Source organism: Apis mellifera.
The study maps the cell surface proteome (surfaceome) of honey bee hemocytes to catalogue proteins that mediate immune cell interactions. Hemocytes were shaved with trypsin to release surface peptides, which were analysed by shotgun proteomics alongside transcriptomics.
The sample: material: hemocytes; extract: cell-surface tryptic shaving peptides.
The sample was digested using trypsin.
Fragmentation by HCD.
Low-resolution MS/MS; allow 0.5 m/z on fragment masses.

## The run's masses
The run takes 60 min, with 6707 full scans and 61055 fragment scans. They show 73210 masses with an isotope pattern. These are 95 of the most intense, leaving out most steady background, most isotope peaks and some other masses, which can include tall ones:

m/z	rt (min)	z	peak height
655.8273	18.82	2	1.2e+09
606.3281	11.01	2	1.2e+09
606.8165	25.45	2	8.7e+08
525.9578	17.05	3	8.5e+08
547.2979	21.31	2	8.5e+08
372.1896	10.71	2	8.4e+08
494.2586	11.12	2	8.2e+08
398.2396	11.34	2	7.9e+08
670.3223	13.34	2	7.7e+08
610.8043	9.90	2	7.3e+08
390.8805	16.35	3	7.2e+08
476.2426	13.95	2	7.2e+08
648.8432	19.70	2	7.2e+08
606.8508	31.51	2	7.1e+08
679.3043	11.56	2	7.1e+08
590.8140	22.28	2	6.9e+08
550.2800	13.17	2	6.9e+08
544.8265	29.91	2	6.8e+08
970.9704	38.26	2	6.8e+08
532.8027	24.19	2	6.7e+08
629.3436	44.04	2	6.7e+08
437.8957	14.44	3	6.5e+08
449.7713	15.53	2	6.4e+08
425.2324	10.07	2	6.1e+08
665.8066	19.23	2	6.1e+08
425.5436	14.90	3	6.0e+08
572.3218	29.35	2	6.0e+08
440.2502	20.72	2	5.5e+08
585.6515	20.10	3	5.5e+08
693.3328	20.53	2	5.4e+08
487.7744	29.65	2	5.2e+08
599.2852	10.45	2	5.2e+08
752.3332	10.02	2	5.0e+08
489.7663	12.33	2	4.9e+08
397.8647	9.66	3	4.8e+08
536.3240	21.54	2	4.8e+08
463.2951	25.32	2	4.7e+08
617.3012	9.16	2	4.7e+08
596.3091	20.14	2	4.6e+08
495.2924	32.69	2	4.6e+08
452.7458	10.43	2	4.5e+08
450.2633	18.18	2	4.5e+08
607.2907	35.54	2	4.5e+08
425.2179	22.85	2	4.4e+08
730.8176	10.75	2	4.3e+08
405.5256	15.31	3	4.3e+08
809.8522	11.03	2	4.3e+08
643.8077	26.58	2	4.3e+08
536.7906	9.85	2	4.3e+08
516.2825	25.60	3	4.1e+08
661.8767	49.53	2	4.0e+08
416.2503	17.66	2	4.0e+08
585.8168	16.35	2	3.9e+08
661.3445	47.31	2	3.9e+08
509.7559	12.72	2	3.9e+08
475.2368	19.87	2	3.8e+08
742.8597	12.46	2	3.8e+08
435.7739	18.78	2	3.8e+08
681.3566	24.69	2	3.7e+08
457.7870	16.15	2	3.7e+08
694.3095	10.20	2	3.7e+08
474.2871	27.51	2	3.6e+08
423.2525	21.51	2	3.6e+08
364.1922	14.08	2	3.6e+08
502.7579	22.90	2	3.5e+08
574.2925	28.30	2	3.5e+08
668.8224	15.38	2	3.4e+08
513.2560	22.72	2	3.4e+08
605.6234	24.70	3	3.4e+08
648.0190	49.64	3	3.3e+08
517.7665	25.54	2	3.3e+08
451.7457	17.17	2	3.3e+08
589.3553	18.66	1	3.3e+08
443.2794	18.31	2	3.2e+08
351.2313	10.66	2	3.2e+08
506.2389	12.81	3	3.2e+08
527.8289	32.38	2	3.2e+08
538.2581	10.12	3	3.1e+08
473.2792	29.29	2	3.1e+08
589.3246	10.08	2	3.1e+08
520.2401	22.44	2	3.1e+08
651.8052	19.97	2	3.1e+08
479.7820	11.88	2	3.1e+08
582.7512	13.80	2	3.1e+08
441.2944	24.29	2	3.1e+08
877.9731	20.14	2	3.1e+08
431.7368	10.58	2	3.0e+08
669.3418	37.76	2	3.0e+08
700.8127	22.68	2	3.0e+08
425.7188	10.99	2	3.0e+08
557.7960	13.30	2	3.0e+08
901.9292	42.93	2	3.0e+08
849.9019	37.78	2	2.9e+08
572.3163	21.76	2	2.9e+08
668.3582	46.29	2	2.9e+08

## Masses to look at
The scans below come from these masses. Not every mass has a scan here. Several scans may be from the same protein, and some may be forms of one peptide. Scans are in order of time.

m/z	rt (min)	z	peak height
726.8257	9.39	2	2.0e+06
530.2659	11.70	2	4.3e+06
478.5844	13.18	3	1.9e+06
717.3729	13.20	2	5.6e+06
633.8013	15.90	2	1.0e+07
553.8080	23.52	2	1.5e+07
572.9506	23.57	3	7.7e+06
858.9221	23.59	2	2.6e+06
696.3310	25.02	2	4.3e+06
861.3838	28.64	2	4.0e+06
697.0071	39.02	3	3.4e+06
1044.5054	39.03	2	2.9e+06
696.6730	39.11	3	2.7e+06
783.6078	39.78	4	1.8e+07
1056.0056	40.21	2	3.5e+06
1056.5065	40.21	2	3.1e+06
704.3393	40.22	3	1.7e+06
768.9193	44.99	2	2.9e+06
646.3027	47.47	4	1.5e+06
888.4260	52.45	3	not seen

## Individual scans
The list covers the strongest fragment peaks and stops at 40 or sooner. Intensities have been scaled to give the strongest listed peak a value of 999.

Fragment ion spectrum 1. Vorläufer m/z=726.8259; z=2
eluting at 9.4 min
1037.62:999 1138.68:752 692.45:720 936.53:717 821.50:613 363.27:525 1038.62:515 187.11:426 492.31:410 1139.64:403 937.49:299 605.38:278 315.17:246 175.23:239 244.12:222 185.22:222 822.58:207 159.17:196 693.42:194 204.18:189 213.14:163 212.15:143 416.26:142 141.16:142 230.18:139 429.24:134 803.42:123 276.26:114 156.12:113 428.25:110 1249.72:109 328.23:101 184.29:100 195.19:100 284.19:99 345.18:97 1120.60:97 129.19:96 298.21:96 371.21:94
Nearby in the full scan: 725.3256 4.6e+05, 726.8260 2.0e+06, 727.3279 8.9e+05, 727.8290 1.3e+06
Fragment assignments:
175.23,y1
276.26,y2
363.27,y3
492.31,y4
605.38,y5
692.45,y6
821.50,y7
936.53,y8
1037.62,y9
1138.68,y10
187.11,b2
315.17,b3
416.26,b4
345.18,y3-18
803.42,y7-18
1120.60,y10-18
1249.72,y11-17
298.21,b3-17
159.17,a2
693.42,y6 13C
822.58,y7 13C
937.49,y8 13C
1038.62,y9 13C
1139.64,y10 13C
Peptide matches: {"ADQTTDESLESTR": "confident, 99%"}
Protein: Synaptosomal-associated protein (LOC411114, A0A7M7GVB5)

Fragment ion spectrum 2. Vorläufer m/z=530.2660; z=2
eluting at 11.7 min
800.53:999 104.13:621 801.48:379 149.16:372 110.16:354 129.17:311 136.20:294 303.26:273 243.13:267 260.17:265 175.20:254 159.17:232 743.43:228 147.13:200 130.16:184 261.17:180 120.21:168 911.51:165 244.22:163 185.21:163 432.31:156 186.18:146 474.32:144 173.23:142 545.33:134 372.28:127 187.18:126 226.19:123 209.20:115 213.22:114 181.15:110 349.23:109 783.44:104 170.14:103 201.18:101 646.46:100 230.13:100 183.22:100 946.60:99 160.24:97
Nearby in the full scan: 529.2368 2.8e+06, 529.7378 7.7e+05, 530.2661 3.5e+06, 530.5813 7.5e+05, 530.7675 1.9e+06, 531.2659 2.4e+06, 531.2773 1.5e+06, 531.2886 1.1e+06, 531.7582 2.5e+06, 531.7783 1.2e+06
Fragment assignments:
175.20,y1
303.26,y2
432.31,y3
545.33,y4
646.46,y5
743.43,y6
372.28,y6(2+)
800.53,y7
260.17,b2
783.44,y7-17
911.51,y8-17
243.13,b2-17
801.48,y7 13C
Peptide matches: {"MQGPTLEQR": "confident, 99%"}
Protein: Eukaryotic translation initiation factor 3 subunit L (552056, A0A7M7R857)

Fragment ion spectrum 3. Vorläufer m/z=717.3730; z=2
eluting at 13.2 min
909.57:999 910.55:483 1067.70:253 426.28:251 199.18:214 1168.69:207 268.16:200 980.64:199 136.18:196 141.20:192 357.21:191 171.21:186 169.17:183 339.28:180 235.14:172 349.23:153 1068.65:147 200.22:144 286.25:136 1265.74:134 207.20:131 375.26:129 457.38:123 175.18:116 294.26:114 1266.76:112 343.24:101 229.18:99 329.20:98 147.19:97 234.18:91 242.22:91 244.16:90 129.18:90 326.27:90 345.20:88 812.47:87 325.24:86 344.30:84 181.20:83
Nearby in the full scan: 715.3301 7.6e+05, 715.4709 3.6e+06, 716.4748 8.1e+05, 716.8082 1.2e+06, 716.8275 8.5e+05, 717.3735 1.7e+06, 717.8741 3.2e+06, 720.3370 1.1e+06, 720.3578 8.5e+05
Fragment assignments:
175.18,y1
426.28,y4
812.47,y8
909.57,y9
980.64,y10
1067.70,y11
1168.69,y12
1265.74,y13
169.17,b2
349.23,b4-18
141.20,a2
339.28,a4
910.55,y9 13C
1068.65,y11 13C
1266.76,y13 13C
Peptide matches: {"PAPTSAPGTVEGPPR": "confident, 99%"}
Protein: Synaptosomal-associated protein (LOC411114, A0A7M7GVB5)

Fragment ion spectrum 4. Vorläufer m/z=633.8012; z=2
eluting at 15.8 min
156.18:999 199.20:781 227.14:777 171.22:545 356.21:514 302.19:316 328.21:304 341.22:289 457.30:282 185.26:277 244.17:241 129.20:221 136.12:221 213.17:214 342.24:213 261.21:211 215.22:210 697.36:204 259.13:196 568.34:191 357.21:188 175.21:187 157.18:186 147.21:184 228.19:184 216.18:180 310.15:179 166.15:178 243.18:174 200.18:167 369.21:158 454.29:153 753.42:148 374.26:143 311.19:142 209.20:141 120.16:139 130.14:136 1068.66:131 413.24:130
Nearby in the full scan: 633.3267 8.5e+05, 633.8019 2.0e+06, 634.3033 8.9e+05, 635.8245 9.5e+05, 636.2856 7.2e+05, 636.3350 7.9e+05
Fragment assignments:
156.18,y1
227.14,y2
341.22,y3
454.29,y4
568.34,y5
697.36,y6
1068.66,y9
199.20,b2
328.21,b3
457.30,b4
209.20,y2-18
310.15,b3-18
171.22,a2
Peptide matches: {"TPEEIENLNAH": "confident, 99%"}
Protein: Eukaryotic translation initiation factor 3 subunit L (552056, A0A7M7R857)

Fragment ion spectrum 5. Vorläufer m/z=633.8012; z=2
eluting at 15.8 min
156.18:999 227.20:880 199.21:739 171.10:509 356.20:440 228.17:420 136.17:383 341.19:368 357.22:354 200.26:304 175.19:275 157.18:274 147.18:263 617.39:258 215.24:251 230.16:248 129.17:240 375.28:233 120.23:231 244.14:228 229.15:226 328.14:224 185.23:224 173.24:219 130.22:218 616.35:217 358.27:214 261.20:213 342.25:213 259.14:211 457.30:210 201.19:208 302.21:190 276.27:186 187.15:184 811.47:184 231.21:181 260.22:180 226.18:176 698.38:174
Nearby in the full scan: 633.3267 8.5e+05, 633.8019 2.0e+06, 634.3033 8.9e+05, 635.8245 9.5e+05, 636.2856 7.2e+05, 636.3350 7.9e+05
Same precursor as scan 4 and at about the same time. Recurring here: that scan's b2, b3, b4, y1, y2 and y3.
Fragment assignments:
156.18,y1
227.20,y2
341.19,y3
199.21,b2
328.14,b3
457.30,b4
171.10,a2
Peptide matches: {"TPEEIENLNAH": "confident, 99%"}
Protein: Eukaryotic translation initiation factor 3 subunit L (552056, A0A7M7R857)

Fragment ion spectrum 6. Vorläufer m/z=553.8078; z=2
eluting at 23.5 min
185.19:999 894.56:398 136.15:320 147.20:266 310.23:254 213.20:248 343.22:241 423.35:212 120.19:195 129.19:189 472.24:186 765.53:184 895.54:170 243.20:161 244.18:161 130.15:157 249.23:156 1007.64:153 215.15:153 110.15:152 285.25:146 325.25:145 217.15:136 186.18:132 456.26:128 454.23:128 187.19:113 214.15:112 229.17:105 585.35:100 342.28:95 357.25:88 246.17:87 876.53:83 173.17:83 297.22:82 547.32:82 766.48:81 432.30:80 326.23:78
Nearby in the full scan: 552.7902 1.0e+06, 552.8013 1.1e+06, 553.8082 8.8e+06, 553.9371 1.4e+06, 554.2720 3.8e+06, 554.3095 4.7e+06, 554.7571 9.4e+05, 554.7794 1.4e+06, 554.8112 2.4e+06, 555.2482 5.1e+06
Fragment assignments:
147.20,y1
310.23,y2
423.35,y3
765.53,y6
894.56,y7
1007.64,y8
213.20,b2
342.28,b3
456.26,b4
129.19,y1-18
876.53,y7-18
185.19,a2
136.15,imm. Y
766.48,y6 13C
895.54,y7 13C
Peptide matches: {"VLENVELYK": "confident, 99%"}
Protein: Eukaryotic translation initiation factor 3 subunit L (552056, A0A7M7R857)

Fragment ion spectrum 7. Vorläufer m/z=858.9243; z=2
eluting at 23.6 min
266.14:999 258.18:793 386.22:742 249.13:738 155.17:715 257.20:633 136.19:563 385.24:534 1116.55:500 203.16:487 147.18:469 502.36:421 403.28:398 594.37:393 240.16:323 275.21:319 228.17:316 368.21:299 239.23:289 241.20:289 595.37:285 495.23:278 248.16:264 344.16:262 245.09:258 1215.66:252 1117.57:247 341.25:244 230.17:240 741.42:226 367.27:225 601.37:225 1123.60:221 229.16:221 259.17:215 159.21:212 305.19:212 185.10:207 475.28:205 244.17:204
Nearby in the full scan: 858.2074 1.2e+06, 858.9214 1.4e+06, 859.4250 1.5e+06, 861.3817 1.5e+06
Fragment assignments:
147.18,y1
275.21,y2
403.28,y3
502.36,y4
601.37,y5
1123.60,y9
266.14,b2
367.27,b3
495.23,b4
594.37,b5
741.42,b6
1116.55,b9
1215.66,b10
257.20,y2-18
258.18,y2-17
385.24,y3-18
386.22,y3-17
248.16,b2-18
249.13,b2-17
1117.57,b9 13C
Peptide matches: {"HQTQVFMDEVVQQK": "confident, 99%"}
Protein: Eukaryotic translation initiation factor 3 subunit L (552056, A0A7M7R857)

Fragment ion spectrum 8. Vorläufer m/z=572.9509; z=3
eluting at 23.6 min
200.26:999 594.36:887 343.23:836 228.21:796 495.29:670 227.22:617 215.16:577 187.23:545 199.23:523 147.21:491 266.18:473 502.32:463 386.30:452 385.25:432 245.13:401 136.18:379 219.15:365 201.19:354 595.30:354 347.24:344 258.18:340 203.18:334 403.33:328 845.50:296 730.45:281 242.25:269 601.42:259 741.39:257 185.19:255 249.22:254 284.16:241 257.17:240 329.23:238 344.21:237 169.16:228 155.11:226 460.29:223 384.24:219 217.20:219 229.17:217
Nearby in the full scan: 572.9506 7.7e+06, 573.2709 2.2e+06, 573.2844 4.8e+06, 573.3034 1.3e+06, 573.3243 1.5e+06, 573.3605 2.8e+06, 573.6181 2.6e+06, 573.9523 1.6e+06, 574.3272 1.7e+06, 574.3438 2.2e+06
Same neutral mass as scan 7, at another charge and at about the same time. Shared peaks include that scan's b2, b4, b5, b6, y1, y3, y4 and y5.
Fragment assignments:
147.21,y1
403.33,y3
502.32,y4
601.42,y5
730.45,y6
845.50,y7
266.18,b2
495.29,b4
594.36,b5
741.39,b6
257.17,y2-18
385.25,y3-18
249.22,b2-17
595.30,b5 13C
Peptide matches: {"HQTQVFMDEVVQQK": "confident, 99%"}
Protein: Eukaryotic translation initiation factor 3 subunit L (552056, A0A7M7R857)

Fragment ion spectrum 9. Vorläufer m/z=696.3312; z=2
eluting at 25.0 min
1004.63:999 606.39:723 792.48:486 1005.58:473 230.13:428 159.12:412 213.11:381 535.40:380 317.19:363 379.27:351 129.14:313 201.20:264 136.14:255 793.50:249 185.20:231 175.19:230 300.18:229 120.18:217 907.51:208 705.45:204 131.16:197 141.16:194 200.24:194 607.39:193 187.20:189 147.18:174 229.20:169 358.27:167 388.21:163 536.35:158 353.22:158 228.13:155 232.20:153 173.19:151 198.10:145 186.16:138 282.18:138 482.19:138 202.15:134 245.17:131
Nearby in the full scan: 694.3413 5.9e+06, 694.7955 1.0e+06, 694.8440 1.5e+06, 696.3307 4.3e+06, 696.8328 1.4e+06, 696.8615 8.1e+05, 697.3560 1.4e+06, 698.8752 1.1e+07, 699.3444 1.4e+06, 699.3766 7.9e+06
Fragment assignments:
175.19,y1
232.20,y2
379.27,y3
535.40,y5
606.39,y6
705.45,y7
353.22,y7(2+)
792.48,y8
907.51,y9
1004.63,y10
159.12,b2
388.21,b5
141.16,b2-18
198.10,b3-18
131.16,a2
245.17,a4
120.18,imm. F
536.35,y5 13C
607.39,y6 13C
793.50,y8 13C
1005.58,y10 13C
Peptide matches: {"ASGGDPDSVAGVFGR": "confident, 99%"}
Protein: Eukaryotic translation initiation factor 3 subunit L (552056, A0A7M7R857)

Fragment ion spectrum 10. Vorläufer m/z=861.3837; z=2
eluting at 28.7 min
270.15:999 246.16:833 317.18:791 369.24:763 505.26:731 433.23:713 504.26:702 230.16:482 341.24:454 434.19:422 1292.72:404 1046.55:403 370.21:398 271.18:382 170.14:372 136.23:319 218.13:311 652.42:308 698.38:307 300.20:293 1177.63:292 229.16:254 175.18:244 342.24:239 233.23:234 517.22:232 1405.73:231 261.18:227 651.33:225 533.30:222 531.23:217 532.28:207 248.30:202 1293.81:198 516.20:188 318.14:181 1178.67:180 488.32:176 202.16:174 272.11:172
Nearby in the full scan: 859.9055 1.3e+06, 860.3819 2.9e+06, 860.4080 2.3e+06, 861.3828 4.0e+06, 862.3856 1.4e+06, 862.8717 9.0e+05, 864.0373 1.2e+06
Fragment assignments:
175.18,y1
531.23,y4
1046.55,y9
1177.63,y10
1292.72,y11
1405.73,y12
246.16,b2
317.18,b3
229.16,b2-17
300.20,b3-17
218.13,a2
517.22,a5
1178.67,y10 13C
1293.81,y11 13C
Peptide matches: {"NMAIDMGSELENQNR": "confident, 99%"}
Protein: Synaptosomal-associated protein (LOC411114, A0A7M7GVB5)

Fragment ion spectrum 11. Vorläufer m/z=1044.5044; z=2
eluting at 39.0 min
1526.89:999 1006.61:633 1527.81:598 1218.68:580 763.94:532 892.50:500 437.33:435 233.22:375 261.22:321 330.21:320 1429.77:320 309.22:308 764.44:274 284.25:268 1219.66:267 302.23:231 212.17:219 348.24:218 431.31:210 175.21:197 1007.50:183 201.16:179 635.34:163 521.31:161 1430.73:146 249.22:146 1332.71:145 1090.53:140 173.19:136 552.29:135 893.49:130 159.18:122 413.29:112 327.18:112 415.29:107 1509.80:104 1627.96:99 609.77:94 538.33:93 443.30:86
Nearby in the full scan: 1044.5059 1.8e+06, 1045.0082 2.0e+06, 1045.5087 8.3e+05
Fragment assignments:
175.21,y1
437.33,y3
552.29,y4
892.50,y7
1006.61,y8
1218.68,y10
609.77,y10(2+)
1332.71,y11
1429.77,y12
1526.89,y13
763.94,y13(2+)
1627.96,y14
261.22,b2
348.24,b3
1509.80,y13-17
330.21,b3-18
443.30,b4-18
233.22,a2
893.49,y7 13C
1007.50,y8 13C
1219.66,y10 13C
1430.73,y12 13C
1527.81,y13 13C
Peptide matches: {"FLSLTPPNPDNPNEDYVR": "confident, 99%"}
Protein: Eukaryotic translation initiation factor 3 subunit L (552056, A0A7M7R857)

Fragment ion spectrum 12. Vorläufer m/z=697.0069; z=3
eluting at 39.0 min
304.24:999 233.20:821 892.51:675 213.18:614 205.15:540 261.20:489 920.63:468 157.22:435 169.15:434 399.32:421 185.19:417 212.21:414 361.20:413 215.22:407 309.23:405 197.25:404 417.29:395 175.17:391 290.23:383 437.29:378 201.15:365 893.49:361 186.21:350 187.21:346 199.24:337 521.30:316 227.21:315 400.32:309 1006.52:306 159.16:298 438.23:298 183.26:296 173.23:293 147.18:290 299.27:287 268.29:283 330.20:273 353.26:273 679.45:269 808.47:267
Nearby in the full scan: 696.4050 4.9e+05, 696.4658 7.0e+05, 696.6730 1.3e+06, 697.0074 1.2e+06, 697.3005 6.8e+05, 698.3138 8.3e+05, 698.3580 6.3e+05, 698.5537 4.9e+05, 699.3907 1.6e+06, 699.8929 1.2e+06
Fragment assignments:
175.17,y1
437.29,y3
892.51,y7
1006.52,y8
261.20,b2
157.22,y1-18
233.20,a2
330.20,b3-18 or b6(2+)
893.49,y7 13C
Peptide matches: {"FLSLTPPNPDNPNEDYVR as its M+1 isotope": "fairly confident, 90%"}
Protein: Eukaryotic translation initiation factor 3 subunit L (552056, A0A7M7R857)

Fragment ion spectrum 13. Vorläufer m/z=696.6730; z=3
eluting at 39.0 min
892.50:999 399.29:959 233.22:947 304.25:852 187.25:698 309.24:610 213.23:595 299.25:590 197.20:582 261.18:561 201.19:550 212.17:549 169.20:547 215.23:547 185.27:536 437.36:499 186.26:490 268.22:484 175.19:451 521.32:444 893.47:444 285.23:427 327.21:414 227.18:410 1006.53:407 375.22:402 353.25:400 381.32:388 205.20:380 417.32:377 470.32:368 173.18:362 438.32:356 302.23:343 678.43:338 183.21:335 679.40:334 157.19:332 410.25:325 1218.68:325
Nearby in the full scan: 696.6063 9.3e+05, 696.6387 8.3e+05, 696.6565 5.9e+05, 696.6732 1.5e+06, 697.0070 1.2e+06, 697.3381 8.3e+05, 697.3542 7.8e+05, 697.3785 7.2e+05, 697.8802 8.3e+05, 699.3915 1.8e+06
The same neutral mass as scan 11, in a different charge state and at about the same time. The peaks in common include scan 11's b2, y1, y3, y7, y8 and y10.
Fragment assignments:
175.19,y1
437.36,y3
892.50,y7
1006.53,y8
1218.68,y10
261.18,b2
157.19,y1-18
233.22,a2
893.47,y7 13C
Peptide matches: {"FLSLTPPNPDNPNEDYVR": "fairly confident, 90%"}
Protein: Eukaryotic translation initiation factor 3 subunit L (552056, A0A7M7R857)

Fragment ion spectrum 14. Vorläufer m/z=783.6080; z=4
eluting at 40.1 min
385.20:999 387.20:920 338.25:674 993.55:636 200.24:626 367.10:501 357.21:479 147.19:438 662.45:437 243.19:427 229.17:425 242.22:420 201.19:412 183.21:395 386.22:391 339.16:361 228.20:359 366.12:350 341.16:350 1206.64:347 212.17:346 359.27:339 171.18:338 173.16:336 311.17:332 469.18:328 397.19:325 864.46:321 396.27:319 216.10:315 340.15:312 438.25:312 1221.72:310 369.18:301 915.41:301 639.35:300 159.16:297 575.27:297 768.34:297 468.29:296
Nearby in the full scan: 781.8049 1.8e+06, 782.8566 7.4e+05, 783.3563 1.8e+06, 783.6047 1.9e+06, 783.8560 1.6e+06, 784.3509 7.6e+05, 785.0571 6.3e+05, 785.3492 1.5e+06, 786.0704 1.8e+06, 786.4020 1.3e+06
Fragment assignments: -
Peptide matches: no confident match

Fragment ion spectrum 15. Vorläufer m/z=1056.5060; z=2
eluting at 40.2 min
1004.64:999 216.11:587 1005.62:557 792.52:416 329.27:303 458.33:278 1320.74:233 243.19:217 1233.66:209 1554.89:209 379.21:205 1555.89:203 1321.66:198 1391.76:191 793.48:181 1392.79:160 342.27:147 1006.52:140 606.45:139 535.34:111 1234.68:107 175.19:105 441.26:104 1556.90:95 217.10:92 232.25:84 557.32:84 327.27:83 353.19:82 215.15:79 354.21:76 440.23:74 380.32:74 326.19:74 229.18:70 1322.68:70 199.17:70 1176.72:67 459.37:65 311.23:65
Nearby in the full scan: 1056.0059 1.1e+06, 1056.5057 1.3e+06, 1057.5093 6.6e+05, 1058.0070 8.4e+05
Fragment assignments:
175.19,y1
232.25,y2
379.21,y3
535.34,y5
606.45,y6
792.52,y8
1004.64,y10
1233.66,y13
1320.74,y14
1391.76,y15
1554.89,y16
216.11,b2
329.27,b3
458.33,b4
557.32,b5
215.15,y2-17
199.17,b2-17
311.23,b3-18
440.23,b4-18
441.26,b4-17
380.32,y3 13C
459.37,b4 13C
793.48,y8 13C
1005.62,y10 13C
1234.68,y13 13C
1321.66,y14 13C
1392.79,y15 13C
1555.89,y16 13C
Peptide matches: {"SQLEVYASGGDPDSVAGVFGR as its M+1 isotope": "confident, 99%"}
Protein: Eukaryotic translation initiation factor 3 subunit L (552056, A0A7M7R857)

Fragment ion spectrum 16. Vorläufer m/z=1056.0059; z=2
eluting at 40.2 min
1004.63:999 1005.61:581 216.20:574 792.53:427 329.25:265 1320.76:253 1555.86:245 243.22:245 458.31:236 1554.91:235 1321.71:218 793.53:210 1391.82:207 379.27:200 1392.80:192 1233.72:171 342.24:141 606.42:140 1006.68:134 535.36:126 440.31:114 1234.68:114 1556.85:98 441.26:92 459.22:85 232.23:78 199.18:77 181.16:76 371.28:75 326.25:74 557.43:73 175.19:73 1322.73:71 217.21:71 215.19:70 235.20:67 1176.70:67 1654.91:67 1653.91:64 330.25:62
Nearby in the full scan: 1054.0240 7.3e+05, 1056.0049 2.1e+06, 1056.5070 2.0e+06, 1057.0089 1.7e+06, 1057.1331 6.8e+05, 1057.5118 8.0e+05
Compared with scan 9, this peptide measures about 719.35 Da heavier. Shared peaks include that scan's y1, y2, y3, y5, y6, y8 and y10.
Fragment assignments:
175.19,y1
232.23,y2
379.27,y3
535.36,y5
606.42,y6
792.53,y8
1004.63,y10
1176.70,y12
1233.72,y13
1320.76,y14
1391.82,y15
1554.91,y16
1653.91,y17
216.20,b2
329.25,b3
458.31,b4
557.43,b5
215.19,y2-17
199.18,b2-17
440.31,b4-18
459.22,b4 13C
793.53,y8 13C
1005.61,y10 13C
1234.68,y13 13C
1321.71,y14 13C
1392.80,y15 13C
1555.86,y16 13C
1654.91,y17 13C
Peptide matches: {"SQLEVYASGGDPDSVAGVFGR": "confident, 99%"}
Protein: Eukaryotic translation initiation factor 3 subunit L (552056, A0A7M7R857)

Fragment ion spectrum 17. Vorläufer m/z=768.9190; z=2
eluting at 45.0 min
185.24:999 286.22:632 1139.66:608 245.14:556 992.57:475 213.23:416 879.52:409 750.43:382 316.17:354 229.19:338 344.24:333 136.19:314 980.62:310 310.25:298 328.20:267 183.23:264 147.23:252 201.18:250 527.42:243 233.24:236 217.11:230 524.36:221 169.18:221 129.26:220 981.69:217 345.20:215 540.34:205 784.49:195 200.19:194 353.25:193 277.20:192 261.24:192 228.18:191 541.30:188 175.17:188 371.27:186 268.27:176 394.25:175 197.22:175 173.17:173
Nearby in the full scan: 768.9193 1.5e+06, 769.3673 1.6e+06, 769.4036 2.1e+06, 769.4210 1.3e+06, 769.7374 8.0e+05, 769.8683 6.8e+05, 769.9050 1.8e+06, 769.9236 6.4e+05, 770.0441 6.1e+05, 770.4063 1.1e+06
Fragment assignments:
147.23,y1
524.36,y4
784.49,y6
980.62,y8
213.23,b2
328.20,b3
540.34,b5-17
185.24,a2
310.25,y2 or b3-18
136.19,imm. Y
981.69,y8 13C
Peptide matches: {"IVDNDPVFLTLYK": "confident, 99%"}
Protein: Eukaryotic translation initiation factor 3 subunit L (552056, A0A7M7R857)

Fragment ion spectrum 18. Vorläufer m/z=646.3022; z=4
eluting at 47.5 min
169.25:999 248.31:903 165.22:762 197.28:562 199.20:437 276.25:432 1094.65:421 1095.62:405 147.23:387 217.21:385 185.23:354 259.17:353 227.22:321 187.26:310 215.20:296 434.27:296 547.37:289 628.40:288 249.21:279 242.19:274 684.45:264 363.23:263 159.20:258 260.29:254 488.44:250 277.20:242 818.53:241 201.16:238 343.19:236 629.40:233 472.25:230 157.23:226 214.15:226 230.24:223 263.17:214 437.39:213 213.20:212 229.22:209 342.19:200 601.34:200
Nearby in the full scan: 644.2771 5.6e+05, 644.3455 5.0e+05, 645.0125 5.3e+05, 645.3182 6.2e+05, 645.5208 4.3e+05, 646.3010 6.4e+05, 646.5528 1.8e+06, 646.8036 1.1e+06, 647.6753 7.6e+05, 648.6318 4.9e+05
Fragment assignments:
147.23,y1
248.31,y2
434.27,y4
547.37,y5
684.45,y6
276.25,b2
230.24,y2-18
259.17,b2-17
363.23,y3 or b3
Peptide matches: {"FQSGSELDFYIDHDMIHIADTK": "fairly confident, 90%"}
Protein: Eukaryotic translation initiation factor 3 subunit L (552056, A0A7M7R857)

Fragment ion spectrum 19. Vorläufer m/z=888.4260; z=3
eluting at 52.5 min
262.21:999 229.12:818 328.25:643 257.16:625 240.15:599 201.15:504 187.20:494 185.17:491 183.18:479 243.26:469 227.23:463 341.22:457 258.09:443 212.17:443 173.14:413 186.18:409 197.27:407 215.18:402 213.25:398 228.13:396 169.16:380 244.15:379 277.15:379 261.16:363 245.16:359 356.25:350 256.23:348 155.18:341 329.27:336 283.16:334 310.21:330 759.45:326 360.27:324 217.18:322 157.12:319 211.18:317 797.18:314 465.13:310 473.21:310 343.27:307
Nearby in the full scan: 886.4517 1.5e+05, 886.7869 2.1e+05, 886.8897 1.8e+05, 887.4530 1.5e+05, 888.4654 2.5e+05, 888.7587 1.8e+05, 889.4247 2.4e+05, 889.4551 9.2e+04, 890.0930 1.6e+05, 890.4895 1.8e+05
Fragment assignments: -
Peptide matches: not identified

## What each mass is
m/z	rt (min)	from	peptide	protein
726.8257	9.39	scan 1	ADQTTDESLESTR	Synaptosomal-associated protein (A0A7M7GVB5)
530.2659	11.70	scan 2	MQGPTLEQR	Eukaryotic translation initiation factor 3 subunit L (A0A7M7R857)
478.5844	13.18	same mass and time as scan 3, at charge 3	PAPTSAPGTVEGPPR	Synaptosomal-associated protein (A0A7M7GVB5)
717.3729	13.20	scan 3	PAPTSAPGTVEGPPR	Synaptosomal-associated protein (A0A7M7GVB5)
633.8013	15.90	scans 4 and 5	TPEEIENLNAH	Eukaryotic translation initiation factor 3 subunit L (A0A7M7R857)
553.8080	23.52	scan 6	VLENVELYK	Eukaryotic translation initiation factor 3 subunit L (A0A7M7R857)
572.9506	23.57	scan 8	HQTQVFMDEVVQQK	Eukaryotic translation initiation factor 3 subunit L (A0A7M7R857)
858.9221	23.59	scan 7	HQTQVFMDEVVQQK	Eukaryotic translation initiation factor 3 subunit L (A0A7M7R857)
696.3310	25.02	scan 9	ASGGDPDSVAGVFGR	Eukaryotic translation initiation factor 3 subunit L (A0A7M7R857)
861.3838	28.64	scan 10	NMAIDMGSELENQNR	Synaptosomal-associated protein (A0A7M7GVB5)
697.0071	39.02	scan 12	FLSLTPPNPDNPNEDYVR as its M+1 isotope	Eukaryotic translation initiation factor 3 subunit L (A0A7M7R857)
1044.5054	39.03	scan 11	FLSLTPPNPDNPNEDYVR	Eukaryotic translation initiation factor 3 subunit L (A0A7M7R857)
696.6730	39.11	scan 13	FLSLTPPNPDNPNEDYVR	Eukaryotic translation initiation factor 3 subunit L (A0A7M7R857)
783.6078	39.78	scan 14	not assigned	-
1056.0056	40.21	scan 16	SQLEVYASGGDPDSVAGVFGR	Eukaryotic translation initiation factor 3 subunit L (A0A7M7R857)
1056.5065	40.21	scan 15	SQLEVYASGGDPDSVAGVFGR as its M+1 isotope	Eukaryotic translation initiation factor 3 subunit L (A0A7M7R857)
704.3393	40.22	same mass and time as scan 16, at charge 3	SQLEVYASGGDPDSVAGVFGR	Eukaryotic translation initiation factor 3 subunit L (A0A7M7R857)
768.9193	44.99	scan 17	IVDNDPVFLTLYK	Eukaryotic translation initiation factor 3 subunit L (A0A7M7R857)
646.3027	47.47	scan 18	FQSGSELDFYIDHDMIHIADTK	Eukaryotic translation initiation factor 3 subunit L (A0A7M7R857)
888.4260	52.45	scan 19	not assigned	-

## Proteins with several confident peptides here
- Scans 1, 3 and 10: 3 peptides of Synaptosomal-associated protein (LOC411114, A0A7M7GVB5). These scans cover residues 2-16, 26-38 and 171-185 of its 213 residues.
- Scans 2, 4, 5, 6, 7, 8, 9, 11, 12, 13, 15, 16, 17 and 18: 9 peptides of Eukaryotic translation initiation factor 3 subunit L (552056, A0A7M7R857). These scans cover residues 85-97, 108-116, 171-181, 205-225, 256-264, 384-401, 406-419 and 489-510 of its 538 residues.